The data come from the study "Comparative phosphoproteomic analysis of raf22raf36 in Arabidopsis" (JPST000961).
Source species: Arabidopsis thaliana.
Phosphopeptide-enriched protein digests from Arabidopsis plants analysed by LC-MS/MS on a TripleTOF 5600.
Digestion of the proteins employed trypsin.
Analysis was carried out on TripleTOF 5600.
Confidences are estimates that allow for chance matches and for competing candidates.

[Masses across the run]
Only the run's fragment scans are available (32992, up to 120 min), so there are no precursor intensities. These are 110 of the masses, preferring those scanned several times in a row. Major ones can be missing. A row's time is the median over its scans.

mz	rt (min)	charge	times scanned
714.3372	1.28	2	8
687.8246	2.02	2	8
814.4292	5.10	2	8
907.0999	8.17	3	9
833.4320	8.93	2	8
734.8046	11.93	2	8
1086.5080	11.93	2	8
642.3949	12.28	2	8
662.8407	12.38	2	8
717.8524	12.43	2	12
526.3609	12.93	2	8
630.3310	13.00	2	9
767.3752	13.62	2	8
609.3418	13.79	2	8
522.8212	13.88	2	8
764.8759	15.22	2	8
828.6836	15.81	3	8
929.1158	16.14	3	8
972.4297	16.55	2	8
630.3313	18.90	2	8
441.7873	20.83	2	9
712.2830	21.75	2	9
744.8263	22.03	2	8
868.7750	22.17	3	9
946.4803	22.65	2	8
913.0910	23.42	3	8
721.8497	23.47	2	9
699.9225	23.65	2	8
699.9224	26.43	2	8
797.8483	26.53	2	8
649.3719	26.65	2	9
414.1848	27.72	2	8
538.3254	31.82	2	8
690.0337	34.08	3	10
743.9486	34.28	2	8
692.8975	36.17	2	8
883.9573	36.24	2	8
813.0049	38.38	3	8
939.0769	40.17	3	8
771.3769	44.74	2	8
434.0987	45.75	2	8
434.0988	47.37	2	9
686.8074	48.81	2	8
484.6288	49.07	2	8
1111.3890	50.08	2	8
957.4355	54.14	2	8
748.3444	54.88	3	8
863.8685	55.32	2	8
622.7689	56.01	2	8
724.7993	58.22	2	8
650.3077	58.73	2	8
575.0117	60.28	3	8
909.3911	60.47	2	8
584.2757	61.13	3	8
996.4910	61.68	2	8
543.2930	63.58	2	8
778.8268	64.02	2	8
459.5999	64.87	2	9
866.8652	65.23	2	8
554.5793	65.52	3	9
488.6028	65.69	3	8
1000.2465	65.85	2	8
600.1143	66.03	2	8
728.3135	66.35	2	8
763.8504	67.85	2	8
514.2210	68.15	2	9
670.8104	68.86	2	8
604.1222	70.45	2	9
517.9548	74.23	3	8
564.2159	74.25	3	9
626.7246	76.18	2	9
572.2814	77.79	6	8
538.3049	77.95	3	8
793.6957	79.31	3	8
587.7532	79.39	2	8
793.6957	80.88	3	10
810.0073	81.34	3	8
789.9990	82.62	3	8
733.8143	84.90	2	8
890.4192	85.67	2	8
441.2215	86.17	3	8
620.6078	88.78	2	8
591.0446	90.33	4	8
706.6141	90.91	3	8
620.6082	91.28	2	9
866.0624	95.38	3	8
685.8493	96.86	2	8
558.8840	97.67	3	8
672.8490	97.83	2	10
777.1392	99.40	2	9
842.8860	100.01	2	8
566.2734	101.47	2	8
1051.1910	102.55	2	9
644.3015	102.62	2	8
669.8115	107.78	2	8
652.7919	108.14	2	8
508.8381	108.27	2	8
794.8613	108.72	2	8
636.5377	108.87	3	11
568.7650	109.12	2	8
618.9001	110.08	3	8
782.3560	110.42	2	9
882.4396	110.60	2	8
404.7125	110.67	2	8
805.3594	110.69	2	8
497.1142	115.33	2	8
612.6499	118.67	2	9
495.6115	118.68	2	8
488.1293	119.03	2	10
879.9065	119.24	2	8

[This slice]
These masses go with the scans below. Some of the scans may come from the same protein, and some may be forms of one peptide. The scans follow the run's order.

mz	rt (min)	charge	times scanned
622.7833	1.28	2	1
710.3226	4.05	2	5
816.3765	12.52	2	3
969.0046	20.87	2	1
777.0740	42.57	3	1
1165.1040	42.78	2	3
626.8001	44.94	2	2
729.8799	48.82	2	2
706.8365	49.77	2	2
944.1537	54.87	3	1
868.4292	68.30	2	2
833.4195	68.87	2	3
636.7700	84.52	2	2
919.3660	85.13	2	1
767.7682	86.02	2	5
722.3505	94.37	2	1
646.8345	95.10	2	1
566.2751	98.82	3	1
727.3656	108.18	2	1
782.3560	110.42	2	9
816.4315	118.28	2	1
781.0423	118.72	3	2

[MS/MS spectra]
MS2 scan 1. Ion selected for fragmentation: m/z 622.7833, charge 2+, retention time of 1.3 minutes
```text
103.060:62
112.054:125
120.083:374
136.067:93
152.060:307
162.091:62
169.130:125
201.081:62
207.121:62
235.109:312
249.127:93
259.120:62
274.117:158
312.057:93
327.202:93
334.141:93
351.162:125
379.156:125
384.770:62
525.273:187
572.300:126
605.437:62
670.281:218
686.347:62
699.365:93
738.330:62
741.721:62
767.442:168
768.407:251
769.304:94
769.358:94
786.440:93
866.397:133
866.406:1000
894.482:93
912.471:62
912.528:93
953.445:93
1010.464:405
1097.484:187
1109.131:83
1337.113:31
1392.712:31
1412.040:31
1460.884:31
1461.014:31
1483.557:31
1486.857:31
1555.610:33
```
Assigned peaks:
120.083,Imm-F
235.109,b2+
274.117,b3-H2O+
327.202,y3-H3PO4+
379.156,b4+
572.300,y6-H3PO4+
670.281,y6+
769.358,y7+
866.406,y8+
912.471,y10-H3PO4+
953.445,y9+
1010.464,y10+
1097.484,y11+
Possible identities:
1) FSGSPVSTGT[+79.9663]PK: highly likely, 90%
2) FSGSPVS[+79.9663]TGTPK: less likely, 5%
The doubt is over which residue is modified.

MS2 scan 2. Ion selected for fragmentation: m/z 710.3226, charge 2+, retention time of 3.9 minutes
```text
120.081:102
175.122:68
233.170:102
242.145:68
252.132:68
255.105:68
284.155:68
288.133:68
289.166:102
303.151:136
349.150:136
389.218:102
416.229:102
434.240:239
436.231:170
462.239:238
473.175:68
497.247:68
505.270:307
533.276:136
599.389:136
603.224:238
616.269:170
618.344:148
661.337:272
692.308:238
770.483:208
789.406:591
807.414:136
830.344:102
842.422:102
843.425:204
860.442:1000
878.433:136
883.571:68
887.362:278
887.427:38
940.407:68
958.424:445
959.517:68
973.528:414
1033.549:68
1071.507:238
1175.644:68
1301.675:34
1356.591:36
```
Assigned peaks:
120.081,Imm-F
175.122,y1+
289.166,y2+
349.150,b4+
434.240,a5+
436.231,y3+
462.239,b5+
533.276,b6+
603.224,y4+
618.344,y5-H3PO4+
661.337,p-H3PO4++
789.406,y7-H3PO4+
830.344,y6+
860.442,y8-H3PO4+
887.362,y7+
940.407,y8-H2O+
958.424,y8+
973.528,y9-H3PO4+
1071.507,y9+
Possible identities:
1) GGSFLAGNLS[+79.9663]FNR: almost certain, 99%

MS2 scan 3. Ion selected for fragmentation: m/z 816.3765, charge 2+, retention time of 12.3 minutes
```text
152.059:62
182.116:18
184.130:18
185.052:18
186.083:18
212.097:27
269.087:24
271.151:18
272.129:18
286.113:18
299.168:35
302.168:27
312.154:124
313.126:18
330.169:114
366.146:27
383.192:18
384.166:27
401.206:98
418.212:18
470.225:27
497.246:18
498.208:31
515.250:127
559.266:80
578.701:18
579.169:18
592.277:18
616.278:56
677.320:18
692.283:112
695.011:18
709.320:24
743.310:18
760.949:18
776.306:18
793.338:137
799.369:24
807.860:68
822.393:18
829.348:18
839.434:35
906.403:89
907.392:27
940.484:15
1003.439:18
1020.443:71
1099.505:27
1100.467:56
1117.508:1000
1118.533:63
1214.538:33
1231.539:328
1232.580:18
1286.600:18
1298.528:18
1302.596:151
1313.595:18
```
Assigned peaks:
271.151,y2-H2O+
312.154,int. DPV
418.212,y3+
497.246,y4-H2O+
515.250,y4+
807.860,p-NH3++
1020.443,b9+
1117.508,b10+
1214.538,b11+
1286.600,y11+
Possible identities:
1) MVDSDPVEFPPENR: less likely, 35%

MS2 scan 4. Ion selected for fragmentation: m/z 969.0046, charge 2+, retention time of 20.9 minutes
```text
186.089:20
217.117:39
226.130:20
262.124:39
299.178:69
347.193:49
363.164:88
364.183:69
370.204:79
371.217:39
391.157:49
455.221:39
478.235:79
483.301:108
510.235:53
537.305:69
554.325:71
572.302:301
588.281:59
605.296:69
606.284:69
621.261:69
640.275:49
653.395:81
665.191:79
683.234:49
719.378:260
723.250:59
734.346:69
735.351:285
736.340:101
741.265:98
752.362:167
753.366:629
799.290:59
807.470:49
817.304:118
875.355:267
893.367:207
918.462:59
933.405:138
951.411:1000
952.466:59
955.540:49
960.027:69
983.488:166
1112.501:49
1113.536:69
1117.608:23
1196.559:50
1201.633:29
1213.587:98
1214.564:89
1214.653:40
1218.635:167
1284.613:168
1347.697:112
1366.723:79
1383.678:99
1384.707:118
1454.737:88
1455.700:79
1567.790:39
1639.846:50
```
Assigned peaks:
186.089,b2+
347.193,y3+
370.204,b4+
483.301,b5+
537.305,b6-NH3+
554.325,b6+
572.302,y5+
653.395,b7+
719.378,y6+
807.470,b9-H2O+
983.488,y8+
1117.608,b11+
1196.559,y10-NH3+
1201.633,b12-NH3+
1213.587,y10+
1218.635,b12+
1284.613,y11+
1347.697,b13-H2O+
1383.678,y12+
1454.737,y13+
1567.790,y14+
Possible identities:
1) NALAIAVATEYTFPQAEK: almost certain, 99%

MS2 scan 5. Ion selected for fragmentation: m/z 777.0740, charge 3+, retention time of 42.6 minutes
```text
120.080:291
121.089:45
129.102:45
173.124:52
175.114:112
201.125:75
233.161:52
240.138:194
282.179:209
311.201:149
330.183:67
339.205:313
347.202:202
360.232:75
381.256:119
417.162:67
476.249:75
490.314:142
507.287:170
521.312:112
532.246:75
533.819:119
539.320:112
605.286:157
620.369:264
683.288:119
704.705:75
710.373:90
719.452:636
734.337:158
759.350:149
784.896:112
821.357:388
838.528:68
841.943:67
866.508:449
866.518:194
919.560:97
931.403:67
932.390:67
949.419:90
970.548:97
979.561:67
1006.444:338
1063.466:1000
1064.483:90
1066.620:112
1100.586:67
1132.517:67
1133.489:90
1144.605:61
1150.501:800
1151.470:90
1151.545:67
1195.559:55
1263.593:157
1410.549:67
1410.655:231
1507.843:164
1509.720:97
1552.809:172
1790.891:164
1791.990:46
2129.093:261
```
Assigned peaks:
120.080,Imm-F
201.125,b2+
330.183,y3-NH3+
339.205,int. VPAA
347.202,y3+
360.232,int. IVF
476.249,y4+
521.312,b6-H2O+
532.246,y10++
539.320,b6+
605.286,y5+
734.337,y6+
821.357,y7+
919.560,b10+
931.403,y8-H2O+
932.390,y8-NH3+
949.419,y8+
1006.444,y9+
1063.466,y10+
1066.620,b11+
1133.489,y11-NH3+
1150.501,y11+
1263.593,y12+
1410.655,y13+
1509.720,y14+
1790.891,y17+
2129.093,y21+
Possible identities:
1) TVPAAVPAIVFLSGGQSEEEATR: almost certain, 99%

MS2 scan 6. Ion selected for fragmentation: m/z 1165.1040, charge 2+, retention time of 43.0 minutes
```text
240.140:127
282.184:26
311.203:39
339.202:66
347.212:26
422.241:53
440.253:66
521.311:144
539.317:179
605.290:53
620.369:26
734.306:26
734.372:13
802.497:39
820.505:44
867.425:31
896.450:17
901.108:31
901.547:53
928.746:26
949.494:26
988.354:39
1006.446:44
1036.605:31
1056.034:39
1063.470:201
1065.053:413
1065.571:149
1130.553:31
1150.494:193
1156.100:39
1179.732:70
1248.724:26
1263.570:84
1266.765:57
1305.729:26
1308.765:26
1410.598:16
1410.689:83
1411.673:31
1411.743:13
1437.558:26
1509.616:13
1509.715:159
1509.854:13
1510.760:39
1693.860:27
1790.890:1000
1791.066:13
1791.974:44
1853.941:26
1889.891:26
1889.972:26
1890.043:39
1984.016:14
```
Same neutral mass as scan 5, at another charge and at about the same time. Recurring here: that scan's b6+, y5+, y9+, y10+, y11+, y12+, y14+ and y17+.
Assigned peaks:
282.184,int. PAI
339.202,int. VPAA
422.241,b5-H2O+
440.253,b5+
521.311,b6-H2O+
539.317,b6+
605.290,y5+
802.497,b9-H2O+
820.505,b9+
901.547,b10-H2O+
1006.446,y9+
1056.034,y21-H2O++
1063.470,y10+
1065.053,y21++
1150.494,y11+
1156.100,p-H2O++
1179.732,b12+
1248.724,b13-H2O+
1263.570,y12+
1266.765,b13+
1509.715,y14+
1693.860,y16+
1790.890,y17+
1853.941,b19+
1889.972,y18+
Possible identities:
1) TVPAAVPAIVFLSGGQSEEEATR: almost certain, 99%

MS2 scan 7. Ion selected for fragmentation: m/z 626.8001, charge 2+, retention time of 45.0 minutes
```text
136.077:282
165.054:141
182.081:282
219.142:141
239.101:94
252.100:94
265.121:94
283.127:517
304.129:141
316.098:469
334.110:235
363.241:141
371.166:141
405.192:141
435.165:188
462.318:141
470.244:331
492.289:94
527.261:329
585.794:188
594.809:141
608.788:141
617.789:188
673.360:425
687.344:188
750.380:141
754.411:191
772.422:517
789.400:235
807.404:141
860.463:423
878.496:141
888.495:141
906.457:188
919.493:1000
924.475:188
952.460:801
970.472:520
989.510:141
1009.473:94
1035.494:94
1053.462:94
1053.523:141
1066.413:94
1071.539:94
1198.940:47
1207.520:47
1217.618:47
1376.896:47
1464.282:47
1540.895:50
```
Assigned peaks:
136.077,Imm-Y
182.081,y1+
265.121,y2-H2O+
283.127,y2+
316.098,b3-H2O+
334.110,b3+
527.261,b9-H2O++
617.789,p-H2O++
673.360,y5+
750.380,b6+
754.411,y6-H2O+
772.422,y6+
789.400,b7-H2O+
807.404,b7+
919.493,y7+
952.460,b8-H2O+
970.472,b8+
1053.523,b9-H2O+
Possible identities:
1) EGM[+15.9949]FVK[+42.0470]GYTY: highly likely, 90%

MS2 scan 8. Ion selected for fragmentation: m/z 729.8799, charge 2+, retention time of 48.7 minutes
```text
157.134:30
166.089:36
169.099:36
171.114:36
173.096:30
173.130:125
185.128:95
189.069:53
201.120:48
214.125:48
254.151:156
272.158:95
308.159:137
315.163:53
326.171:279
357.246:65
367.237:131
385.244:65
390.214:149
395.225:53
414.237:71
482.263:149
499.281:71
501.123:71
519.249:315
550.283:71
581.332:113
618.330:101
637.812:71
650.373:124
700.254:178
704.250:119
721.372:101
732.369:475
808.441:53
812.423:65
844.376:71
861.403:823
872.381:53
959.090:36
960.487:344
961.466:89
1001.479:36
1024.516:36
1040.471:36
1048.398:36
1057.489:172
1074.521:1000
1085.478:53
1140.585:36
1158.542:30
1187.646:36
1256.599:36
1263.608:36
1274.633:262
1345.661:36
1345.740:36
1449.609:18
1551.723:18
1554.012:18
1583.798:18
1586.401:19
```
Assigned peaks:
157.134,a2+
185.128,b2+
254.151,b3-H2O+
272.158,b3+
315.163,int. SIN
367.237,b4-H2O+
385.244,b4+
390.214,y3+
414.237,int. SINV
482.263,b5-NH3+
499.281,b5+
519.249,y4+
581.332,b6-NH3+
618.330,y5+
637.812,y11++
721.372,p-NH3++
732.369,y6+
844.376,y7-NH3+
861.403,y7+
960.487,y8+
1057.489,y9-NH3+
1074.521,y9+
1256.599,y11-H2O+
1274.633,y11+
1345.661,y12+
Possible identities:
1) LASINVENVETNR: almost certain, 99%

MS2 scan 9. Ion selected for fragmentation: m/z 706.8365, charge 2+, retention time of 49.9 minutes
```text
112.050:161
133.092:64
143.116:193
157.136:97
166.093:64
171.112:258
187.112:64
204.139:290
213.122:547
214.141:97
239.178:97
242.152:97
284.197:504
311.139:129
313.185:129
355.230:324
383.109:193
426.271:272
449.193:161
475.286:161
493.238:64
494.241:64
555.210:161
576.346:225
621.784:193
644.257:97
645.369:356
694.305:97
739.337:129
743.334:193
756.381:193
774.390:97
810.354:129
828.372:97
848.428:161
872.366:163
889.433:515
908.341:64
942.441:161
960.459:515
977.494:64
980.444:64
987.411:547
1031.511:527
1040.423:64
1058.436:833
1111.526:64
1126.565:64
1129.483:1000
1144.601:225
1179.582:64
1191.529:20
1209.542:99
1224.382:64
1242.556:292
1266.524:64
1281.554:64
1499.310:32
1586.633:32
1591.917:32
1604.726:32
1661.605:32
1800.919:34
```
Assigned peaks:
143.116,a2+
171.112,b2+
284.197,b3+
355.230,b4+
426.271,b5+
475.286,y5+
576.346,y6+
621.784,y12++
645.369,y7-H3PO4+
743.334,y7+
774.390,y8-H3PO4+
872.366,y8+
889.433,y9-H3PO4+
960.459,y10-H3PO4+
987.411,y9+
1031.511,y11-H3PO4+
1040.423,y10-H2O+
1058.436,y10+
1129.483,y11+
1144.601,y12-H3PO4+
1191.529,b12-H2O+
1209.542,b12+
1242.556,y12+
Possible identities:
1) GILAADES[+79.9663]TGTIGK: highly likely, 95%
2) GILAADEST[+79.9663]GTIGK: less likely, 5%
The doubt is over which residue is modified.

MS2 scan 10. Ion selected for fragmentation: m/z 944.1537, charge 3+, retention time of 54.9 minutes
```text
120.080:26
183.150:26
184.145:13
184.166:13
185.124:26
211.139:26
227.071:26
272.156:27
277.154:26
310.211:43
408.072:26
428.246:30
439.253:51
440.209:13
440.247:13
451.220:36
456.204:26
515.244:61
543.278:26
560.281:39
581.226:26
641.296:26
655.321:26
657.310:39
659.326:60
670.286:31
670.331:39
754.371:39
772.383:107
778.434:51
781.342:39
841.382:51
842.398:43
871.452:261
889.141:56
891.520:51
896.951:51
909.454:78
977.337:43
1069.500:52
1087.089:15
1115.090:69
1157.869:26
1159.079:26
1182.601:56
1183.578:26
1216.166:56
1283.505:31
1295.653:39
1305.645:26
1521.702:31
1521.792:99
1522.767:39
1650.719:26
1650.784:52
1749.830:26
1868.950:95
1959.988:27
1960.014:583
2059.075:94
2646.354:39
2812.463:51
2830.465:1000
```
Assigned peaks:
272.156,b3+
310.211,int. LVP
439.253,int. PIVE
515.244,b5+
641.296,b7-H2O+
655.321,y5+
754.371,b8-H2O+
772.383,b8+
841.382,y7+
871.452,b9+
1069.500,y9+
1115.090,y20++
1295.653,y11+
1650.784,y14+
1960.014,y17+
2059.075,y18+
2646.354,y24+
2830.465,p+
Possible identities:
1) AISQDSGLVPIVEPEILLDGEHDIDR: highly likely, 90%

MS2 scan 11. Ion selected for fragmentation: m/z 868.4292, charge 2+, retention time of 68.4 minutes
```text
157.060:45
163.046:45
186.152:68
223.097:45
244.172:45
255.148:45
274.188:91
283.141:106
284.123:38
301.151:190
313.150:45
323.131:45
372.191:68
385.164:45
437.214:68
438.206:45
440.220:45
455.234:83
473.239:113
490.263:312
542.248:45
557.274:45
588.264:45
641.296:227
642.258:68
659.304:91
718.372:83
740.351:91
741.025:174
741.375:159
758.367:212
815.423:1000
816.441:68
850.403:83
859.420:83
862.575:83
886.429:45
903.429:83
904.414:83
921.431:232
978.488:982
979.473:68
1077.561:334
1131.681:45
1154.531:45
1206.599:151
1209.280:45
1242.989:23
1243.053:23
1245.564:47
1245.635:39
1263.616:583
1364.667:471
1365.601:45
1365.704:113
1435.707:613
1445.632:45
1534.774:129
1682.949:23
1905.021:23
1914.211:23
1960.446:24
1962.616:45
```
Assigned peaks:
274.188,y2+
283.141,b3-H2O+
284.123,b3-NH3+
301.151,b3+
372.191,b4+
473.239,b5+
490.263,y4+
542.248,int. PLDSE
588.264,y5-NH3+
641.296,b7-H2O+
659.304,b7+
718.372,y6+
740.351,b8-H2O+
758.367,b8+
815.423,y7+
859.420,p-H2O++
903.429,b9-H2O+
904.414,b9-NH3+
921.431,b9+
978.488,y8+
1077.561,y9+
1206.599,y10+
1263.616,y11+
1364.667,y12+
1435.707,y13+
1445.632,b14-NH3+
1534.774,y14+
Possible identities:
1) NSVATGEVYPLDSEVR: almost certain, 99%

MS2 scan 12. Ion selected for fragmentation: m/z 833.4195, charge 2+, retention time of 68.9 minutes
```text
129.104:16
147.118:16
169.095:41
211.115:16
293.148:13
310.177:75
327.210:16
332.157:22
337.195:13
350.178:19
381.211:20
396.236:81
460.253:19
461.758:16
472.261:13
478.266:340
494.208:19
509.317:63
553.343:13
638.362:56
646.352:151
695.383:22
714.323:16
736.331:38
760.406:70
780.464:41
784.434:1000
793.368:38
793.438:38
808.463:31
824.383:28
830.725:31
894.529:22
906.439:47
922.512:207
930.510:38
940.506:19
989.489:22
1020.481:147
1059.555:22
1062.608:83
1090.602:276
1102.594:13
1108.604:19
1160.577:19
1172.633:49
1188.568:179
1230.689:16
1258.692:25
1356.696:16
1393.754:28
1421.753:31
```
Assigned peaks:
169.095,int. PA
211.115,b2-NH3+
293.148,y2-NH3+
310.177,y2+
327.210,b3+
332.157,int. PAY
381.211,y3+
396.236,b4-H3PO4+
460.253,y4-H2O+
461.758,b9-H3PO4++
478.266,y4+
494.208,b4+
509.317,b5-H3PO4+
638.362,b6-H3PO4+
646.352,y6+
695.383,b7-H3PO4+
736.331,b6+
760.406,y7+
784.434,p-H3PO4++
793.368,b7+
808.463,b8-H3PO4+
906.439,b8+
922.512,b9-H3PO4+
930.510,y9+
1020.481,b9+
1059.555,y10+
1090.602,b11-H3PO4+
1160.577,a11+
1172.633,y11+
1188.568,b11+
1258.692,b13-H3PO4+
1421.753,b14-H3PO4+
Possible identities:
1) ARVS[+79.9663]LEGLNPAPAYK: almost certain, 99%

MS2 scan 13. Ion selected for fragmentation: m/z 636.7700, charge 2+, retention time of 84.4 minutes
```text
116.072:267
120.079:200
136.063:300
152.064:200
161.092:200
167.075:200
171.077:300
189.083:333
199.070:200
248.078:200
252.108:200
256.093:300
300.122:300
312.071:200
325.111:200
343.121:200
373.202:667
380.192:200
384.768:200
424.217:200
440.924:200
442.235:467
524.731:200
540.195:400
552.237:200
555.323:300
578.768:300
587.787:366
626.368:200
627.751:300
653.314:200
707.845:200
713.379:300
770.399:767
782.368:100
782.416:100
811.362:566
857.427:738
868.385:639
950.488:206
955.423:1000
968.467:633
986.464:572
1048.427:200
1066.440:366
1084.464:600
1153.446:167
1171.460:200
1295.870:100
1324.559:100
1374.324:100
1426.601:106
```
Assigned peaks:
161.092,a2+
171.077,b2-H2O+
189.083,b2+
300.122,b3-H2O+
373.202,y3+
442.235,y4-H3PO4+
555.323,y5-H3PO4+
587.787,p-H3PO4++
713.379,y7-H3PO4+
770.399,y8-H3PO4+
811.362,y7+
857.427,y9-H3PO4+
868.385,y8+
955.423,y9+
986.464,y10-H3PO4+
1066.440,y10-H2O+
1084.464,y10+
Possible identities:
1) TSESGSALS[+79.9663]PEK: almost certain, 99%

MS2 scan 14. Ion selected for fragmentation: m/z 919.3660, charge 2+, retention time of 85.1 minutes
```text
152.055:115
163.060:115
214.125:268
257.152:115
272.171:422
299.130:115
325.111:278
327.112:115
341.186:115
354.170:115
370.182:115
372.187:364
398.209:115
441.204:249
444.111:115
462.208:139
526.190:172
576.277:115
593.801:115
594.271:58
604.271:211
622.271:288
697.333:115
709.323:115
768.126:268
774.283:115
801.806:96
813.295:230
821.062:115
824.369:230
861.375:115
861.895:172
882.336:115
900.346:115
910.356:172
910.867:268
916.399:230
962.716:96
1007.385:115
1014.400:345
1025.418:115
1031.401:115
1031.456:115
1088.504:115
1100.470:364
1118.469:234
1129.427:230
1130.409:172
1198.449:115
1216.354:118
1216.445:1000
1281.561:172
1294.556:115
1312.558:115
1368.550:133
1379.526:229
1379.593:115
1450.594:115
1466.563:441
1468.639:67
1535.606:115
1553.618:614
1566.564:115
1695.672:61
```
Assigned peaks:
272.171,y2+
354.170,b5-H2O+
372.187,b5+
441.204,b6-H2O+
604.271,b7-H2O+
709.323,b8+
882.336,y8-H2O+
900.346,y8+
910.356,p-H2O++
910.867,p-NH3++
916.399,y9-H3PO4+
1014.400,y9+
1025.418,b11+
1031.456,y10-H3PO4+
1118.469,y11-H3PO4+
1129.427,y10+
1198.449,y11-H2O+
1216.445,y11+
1281.561,y12-H3PO4+
1312.558,b14+
1368.550,y13-H3PO4+
1379.526,y12+
1466.563,y13+
1566.564,b16+
1695.672,y16+
Possible identities:
1) AAAASSYSDNSGTESS[+79.9663]PR: highly likely, 90%

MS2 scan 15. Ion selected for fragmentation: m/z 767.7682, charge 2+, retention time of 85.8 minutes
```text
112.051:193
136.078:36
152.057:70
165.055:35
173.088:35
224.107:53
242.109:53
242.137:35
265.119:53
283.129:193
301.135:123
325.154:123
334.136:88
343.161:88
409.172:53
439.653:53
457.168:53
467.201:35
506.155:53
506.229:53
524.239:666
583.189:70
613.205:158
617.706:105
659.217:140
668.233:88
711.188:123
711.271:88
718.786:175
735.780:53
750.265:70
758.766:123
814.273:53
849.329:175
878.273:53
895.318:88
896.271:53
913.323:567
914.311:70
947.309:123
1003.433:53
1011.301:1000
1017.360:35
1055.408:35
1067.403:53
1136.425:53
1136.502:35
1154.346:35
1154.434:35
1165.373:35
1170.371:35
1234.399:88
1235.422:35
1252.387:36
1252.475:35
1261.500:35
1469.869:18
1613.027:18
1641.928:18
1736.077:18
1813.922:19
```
Assigned peaks:
136.078,Imm-Y
265.119,y2-H2O+
283.129,y2+
343.161,int. PGST
409.172,y4-H2O+
457.168,b8-H3PO4++
506.155,b8++
506.229,y5-H2O+
524.239,y5+
583.189,b10++
617.706,y11++
668.233,b12-H2O++
711.271,b6-H3PO4+
718.786,p-H3PO4++
758.766,p-H2O++
878.273,b7-H2O+
896.271,b7+
913.323,b8-H3PO4+
1011.301,b8+
1067.403,b10-H3PO4+
1136.425,y11-H3PO4+
1154.434,b11-H3PO4+
1165.373,b10+
1234.399,y11+
1252.387,b11+
Possible identities:
1) YHGHS[+79.9663]M[+15.9949]SDPGSTY: highly likely, 85%
2) YHGHSM[+15.9949]S[+79.9663]DPGSTY: less likely, 10%
The doubt is over which residue is modified.

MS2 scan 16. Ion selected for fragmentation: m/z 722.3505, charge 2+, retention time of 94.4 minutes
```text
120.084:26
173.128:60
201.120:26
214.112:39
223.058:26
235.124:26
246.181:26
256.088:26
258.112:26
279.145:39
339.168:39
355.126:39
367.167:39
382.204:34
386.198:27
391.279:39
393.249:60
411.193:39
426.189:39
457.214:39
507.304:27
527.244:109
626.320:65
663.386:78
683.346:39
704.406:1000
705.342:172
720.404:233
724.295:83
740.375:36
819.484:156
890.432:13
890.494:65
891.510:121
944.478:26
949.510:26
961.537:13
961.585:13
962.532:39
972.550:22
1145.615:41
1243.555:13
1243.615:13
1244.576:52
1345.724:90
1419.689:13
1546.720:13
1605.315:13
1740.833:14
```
Assigned peaks:
120.084,Imm-F
173.128,a2+
201.120,b2+
246.181,y2+
393.249,y3+
527.244,b6-H3PO4+
626.320,b7-H3PO4+
663.386,y6+
683.346,b8-H3PO4+
720.404,y7+
724.295,b7+
819.484,y8+
890.494,y9+
961.537,y10+
1145.615,y12-H3PO4+
1243.555,y12+
Possible identities:
1) SIS[+79.9663]DAAVGGVNFVK: highly likely, 90%
2) S[+79.9663]ISDAAVGGVNFVK: less likely, 5%
The doubt is over which residue is modified.

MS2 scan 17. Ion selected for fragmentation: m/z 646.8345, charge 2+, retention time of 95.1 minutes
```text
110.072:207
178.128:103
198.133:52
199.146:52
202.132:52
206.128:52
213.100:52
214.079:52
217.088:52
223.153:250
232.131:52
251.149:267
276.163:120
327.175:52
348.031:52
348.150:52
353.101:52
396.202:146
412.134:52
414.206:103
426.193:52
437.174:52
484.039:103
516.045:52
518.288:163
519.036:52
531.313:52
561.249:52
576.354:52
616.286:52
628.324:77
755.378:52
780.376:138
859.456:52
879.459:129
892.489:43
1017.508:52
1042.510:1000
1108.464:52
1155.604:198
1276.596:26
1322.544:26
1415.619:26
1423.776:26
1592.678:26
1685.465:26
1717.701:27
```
Assigned peaks:
110.072,Imm-H
223.153,a2+
251.149,b2+
276.163,y2+
396.202,b3-H2O+
414.206,b3+
518.288,y4+
616.286,y5-NH3+
780.376,y6+
879.459,y7+
1017.508,b8+
1042.510,y8+
1155.604,y9+
Possible identities:
1) HLYVFDLETR: almost certain, 99%

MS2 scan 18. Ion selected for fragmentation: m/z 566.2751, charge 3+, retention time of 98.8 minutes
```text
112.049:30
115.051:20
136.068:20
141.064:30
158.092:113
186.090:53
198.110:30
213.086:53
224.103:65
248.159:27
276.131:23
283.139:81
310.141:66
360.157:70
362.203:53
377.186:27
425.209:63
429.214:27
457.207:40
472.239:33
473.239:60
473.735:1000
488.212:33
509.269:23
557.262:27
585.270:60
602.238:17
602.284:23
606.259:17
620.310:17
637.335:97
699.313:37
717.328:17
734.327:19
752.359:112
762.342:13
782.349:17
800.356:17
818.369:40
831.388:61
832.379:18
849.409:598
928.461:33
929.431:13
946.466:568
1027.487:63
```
Assigned peaks: none
Possible identities: no reliable match
Several fragments fit a peptide of similar m/z: NAPPDFQNTK [z=2] - y2+ 248.159, b3+ 283.139, y3+ 362.203, y5+ 637.335, y6+ 752.359, y7+ 849.409, y8+ 946.466

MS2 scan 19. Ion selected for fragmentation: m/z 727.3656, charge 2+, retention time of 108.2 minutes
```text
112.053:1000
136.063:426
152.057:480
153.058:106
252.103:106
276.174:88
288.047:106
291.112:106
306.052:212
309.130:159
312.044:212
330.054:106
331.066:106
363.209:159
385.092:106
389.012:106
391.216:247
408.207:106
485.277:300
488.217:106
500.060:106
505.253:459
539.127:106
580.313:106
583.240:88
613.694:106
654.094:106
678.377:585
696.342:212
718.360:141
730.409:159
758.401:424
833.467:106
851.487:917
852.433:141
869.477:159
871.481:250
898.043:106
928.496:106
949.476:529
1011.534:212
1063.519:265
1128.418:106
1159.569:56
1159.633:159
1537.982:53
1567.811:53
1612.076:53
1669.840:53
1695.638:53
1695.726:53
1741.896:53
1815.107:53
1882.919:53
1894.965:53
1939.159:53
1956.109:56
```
Assigned peaks:
309.130,int. GHN
391.216,b4+
485.277,y5-H3PO4+
488.217,b5-NH3+
505.253,b5+
580.313,y12-H3PO4++
583.240,y5+
678.377,p-H3PO4++
696.342,y6+
718.360,p-H2O++
758.401,b8+
851.487,y9-H3PO4+
852.433,y8+
871.481,b9+
928.496,b10+
949.476,y9+
1011.534,b11-H2O+
1063.519,y10+
1159.633,y12-H3PO4+
Possible identities:
1) PVGHNPGVIGTPT[+79.9663]K: more likely than not, 75%
2) PVGHNPGVIGT[+79.9663]PTK: less likely, 25%
The doubt is over which residue is modified.

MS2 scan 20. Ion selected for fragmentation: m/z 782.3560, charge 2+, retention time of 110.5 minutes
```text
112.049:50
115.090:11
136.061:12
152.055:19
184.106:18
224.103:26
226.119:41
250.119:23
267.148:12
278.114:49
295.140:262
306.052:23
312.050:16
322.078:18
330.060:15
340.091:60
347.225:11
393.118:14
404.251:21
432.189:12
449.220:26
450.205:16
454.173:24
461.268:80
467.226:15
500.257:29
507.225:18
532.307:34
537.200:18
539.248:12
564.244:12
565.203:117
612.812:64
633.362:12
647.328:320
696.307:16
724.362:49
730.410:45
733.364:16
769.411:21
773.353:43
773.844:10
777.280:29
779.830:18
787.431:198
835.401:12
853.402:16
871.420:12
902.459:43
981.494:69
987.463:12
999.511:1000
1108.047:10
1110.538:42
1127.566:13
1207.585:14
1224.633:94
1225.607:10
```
Assigned peaks:
226.119,int. PQ
322.078,b3-H2O+
340.091,b3+
347.225,y3+
393.118,int. S[+79.9663]PQ
404.251,y4+
461.268,y5+
467.226,b5-H3PO4+
500.257,y11++
532.307,y6+
539.248,int. PDGPTA
565.203,b5+
612.812,y13++
633.362,y7+
647.328,y14-H3PO4++
696.307,y14++
730.410,y8+
733.364,p-H3PO4++
769.411,y9-H2O+
773.353,p-H2O++
773.844,p-NH3++
777.280,b7+
787.431,y9+
902.459,y10+
981.494,y11-H2O+
999.511,y11+
1110.538,y12-NH3+
1127.566,y12+
1207.585,y13-NH3+
1224.633,y13+
Possible identities:
1) ATS[+79.9663]PQPDGPTAGGSLK: almost certain, 98%

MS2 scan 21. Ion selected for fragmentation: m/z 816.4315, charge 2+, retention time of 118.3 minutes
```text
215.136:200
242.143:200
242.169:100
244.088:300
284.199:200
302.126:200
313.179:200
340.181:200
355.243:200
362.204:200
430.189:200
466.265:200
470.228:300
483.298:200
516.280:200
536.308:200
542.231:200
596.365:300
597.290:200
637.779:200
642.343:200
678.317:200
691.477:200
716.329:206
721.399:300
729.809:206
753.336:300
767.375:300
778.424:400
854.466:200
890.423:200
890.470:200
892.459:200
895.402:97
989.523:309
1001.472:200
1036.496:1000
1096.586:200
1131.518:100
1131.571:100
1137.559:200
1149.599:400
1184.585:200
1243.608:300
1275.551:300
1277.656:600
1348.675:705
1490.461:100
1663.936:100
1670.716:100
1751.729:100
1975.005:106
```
Assigned peaks:
284.199,b3+
355.243,b4+
466.265,b5-NH3+
483.298,b5+
536.308,y4+
721.399,y6+
778.424,y7+
854.466,b8+
890.423,y8-NH3+
1036.496,y9+
1096.586,b11+
1131.571,y10-H2O+
1149.599,y10+
1243.608,b12+
1277.656,y11+
1348.675,y12+
Possible identities:
1) AVIAQLEEGNAFLEK: almost certain, 99%

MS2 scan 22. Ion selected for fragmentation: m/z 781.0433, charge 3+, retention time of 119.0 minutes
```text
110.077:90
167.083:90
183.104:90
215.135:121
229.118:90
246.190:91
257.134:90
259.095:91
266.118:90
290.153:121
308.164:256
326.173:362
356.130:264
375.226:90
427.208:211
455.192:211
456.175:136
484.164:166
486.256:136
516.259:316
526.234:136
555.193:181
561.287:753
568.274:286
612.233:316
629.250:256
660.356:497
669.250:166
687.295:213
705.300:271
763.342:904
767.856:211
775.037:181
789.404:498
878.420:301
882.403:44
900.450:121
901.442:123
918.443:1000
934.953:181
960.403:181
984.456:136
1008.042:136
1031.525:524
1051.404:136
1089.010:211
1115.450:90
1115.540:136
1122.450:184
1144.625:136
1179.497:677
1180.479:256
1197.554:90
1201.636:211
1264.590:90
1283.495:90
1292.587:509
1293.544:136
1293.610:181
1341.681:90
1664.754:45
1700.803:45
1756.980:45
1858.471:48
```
Assigned peaks:
229.118,int. EV
259.095,int. EE
356.130,b3-H2O+
375.226,y3+
455.192,b4-H2O+
484.164,int. GHEC[+57.0215]
486.256,y4-H2O+
516.259,y9++
561.287,y5+
568.274,b5-H2O+
660.356,y6+
767.856,b14-H2O++
775.037,p-H2O+++
789.404,y7+
878.420,y16++
918.443,y8+
934.953,y17++
1031.525,y9+
1089.010,b20-H2O++
1122.450,b10-H2O+
1144.625,y10+
1179.497,b11-H2O+
1201.636,y11+
1292.587,b12-H2O+
Possible identities:
1) EPM[+15.9949]VIGHEC[+57.0215]AGIIEEVGEEVK: almost certain, 99%

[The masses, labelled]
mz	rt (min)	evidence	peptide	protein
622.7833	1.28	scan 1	FSGSPVSTGT[+79.9663]PK (site uncertain)	WEB1
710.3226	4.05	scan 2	GGSFLAGNLS[+79.9663]FNR	hypothetical protein (A0A384LLQ1)
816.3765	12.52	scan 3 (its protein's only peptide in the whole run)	MVDSDPVEFPPENR (only a guess)	CIPK14, if the peptide is right (rests on one peptide)
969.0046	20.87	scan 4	NALAIAVATEYTFPQAEK	RPP0B
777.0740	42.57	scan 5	TVPAAVPAIVFLSGGQSEEEATR	FBA8 (or a close relative)
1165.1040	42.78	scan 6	TVPAAVPAIVFLSGGQSEEEATR	FBA8 (or a close relative)
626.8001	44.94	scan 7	EGM[+15.9949]FVK[+42.0470]GYTY	FBA2 (or a close relative)
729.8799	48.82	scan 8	LASINVENVETNR	FBA8
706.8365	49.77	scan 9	GILAADES[+79.9663]TGTIGK (site uncertain)	FBA8 (or a close relative)
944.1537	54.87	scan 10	AISQDSGLVPIVEPEILLDGEHDIDR	FBA2
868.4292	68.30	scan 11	NSVATGEVYPLDSEVR	SSU1
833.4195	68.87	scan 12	ARVS[+79.9663]LEGLNPAPAYK	hypothetical protein (A0A384LLQ1)
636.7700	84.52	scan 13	TSESGSALS[+79.9663]PEK	Neurofilament protein-like protein (F4J9K9)
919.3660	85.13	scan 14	AAAASSYSDNSGTESS[+79.9663]PR	DRP2A
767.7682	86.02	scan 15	YHGHS[+79.9663]M[+15.9949]SDPGSTY (site uncertain)	IAR4 (or a close relative)
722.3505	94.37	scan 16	SIS[+79.9663]DAAVGGVNFVK (site uncertain)	KIN2
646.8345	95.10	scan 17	HLYVFDLETR	NSP1 (or a close relative)
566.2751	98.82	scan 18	unlabelled	-
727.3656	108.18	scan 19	PVGHNPGVIGTPT[+79.9663]K (site uncertain)	GBF-interacting protein 1 N-terminal domain-containing protein (Q9LVK1)
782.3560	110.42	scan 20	ATS[+79.9663]PQPDGPTAGGSLK	DRP2A
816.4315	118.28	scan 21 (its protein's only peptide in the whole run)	AVIAQLEEGNAFLEK	GSTU17 (rests on one peptide)
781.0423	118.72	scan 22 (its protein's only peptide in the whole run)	EPM[+15.9949]VIGHEC[+57.0215]AGIIEEVGEEVK	SDH (rests on one peptide)

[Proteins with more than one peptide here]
- Scans 2 and 12: 2 peptides of hypothetical protein (AXX17_At3g04570, A0A384LLQ1). These scans cover residues 377-404 of its 753 residues.
- Scans 5, 6, 8 and 9: 3 peptides of Fructose-bisphosphate aldolase 8, cytosolic (FBA8, Q9LF98). These scans cover residues 25-38, 40-52 and 254-276 of its 358 residues. 2 of the peptides could also come from a close relative.
- Scans 7 and 10: 2 peptides of Fructose-bisphosphate aldolase 2, chloroplastic (FBA2, Q944G9). These scans cover residues 213-238 and 389-398 of its 398 residues. 1 of the peptides could also come from a close relative.
- Scans 14 and 20: 2 peptides of Dynamin-2A (DRP2A, Q9SE83). These scans cover residues 531-546 and 822-839 of its 914 residues.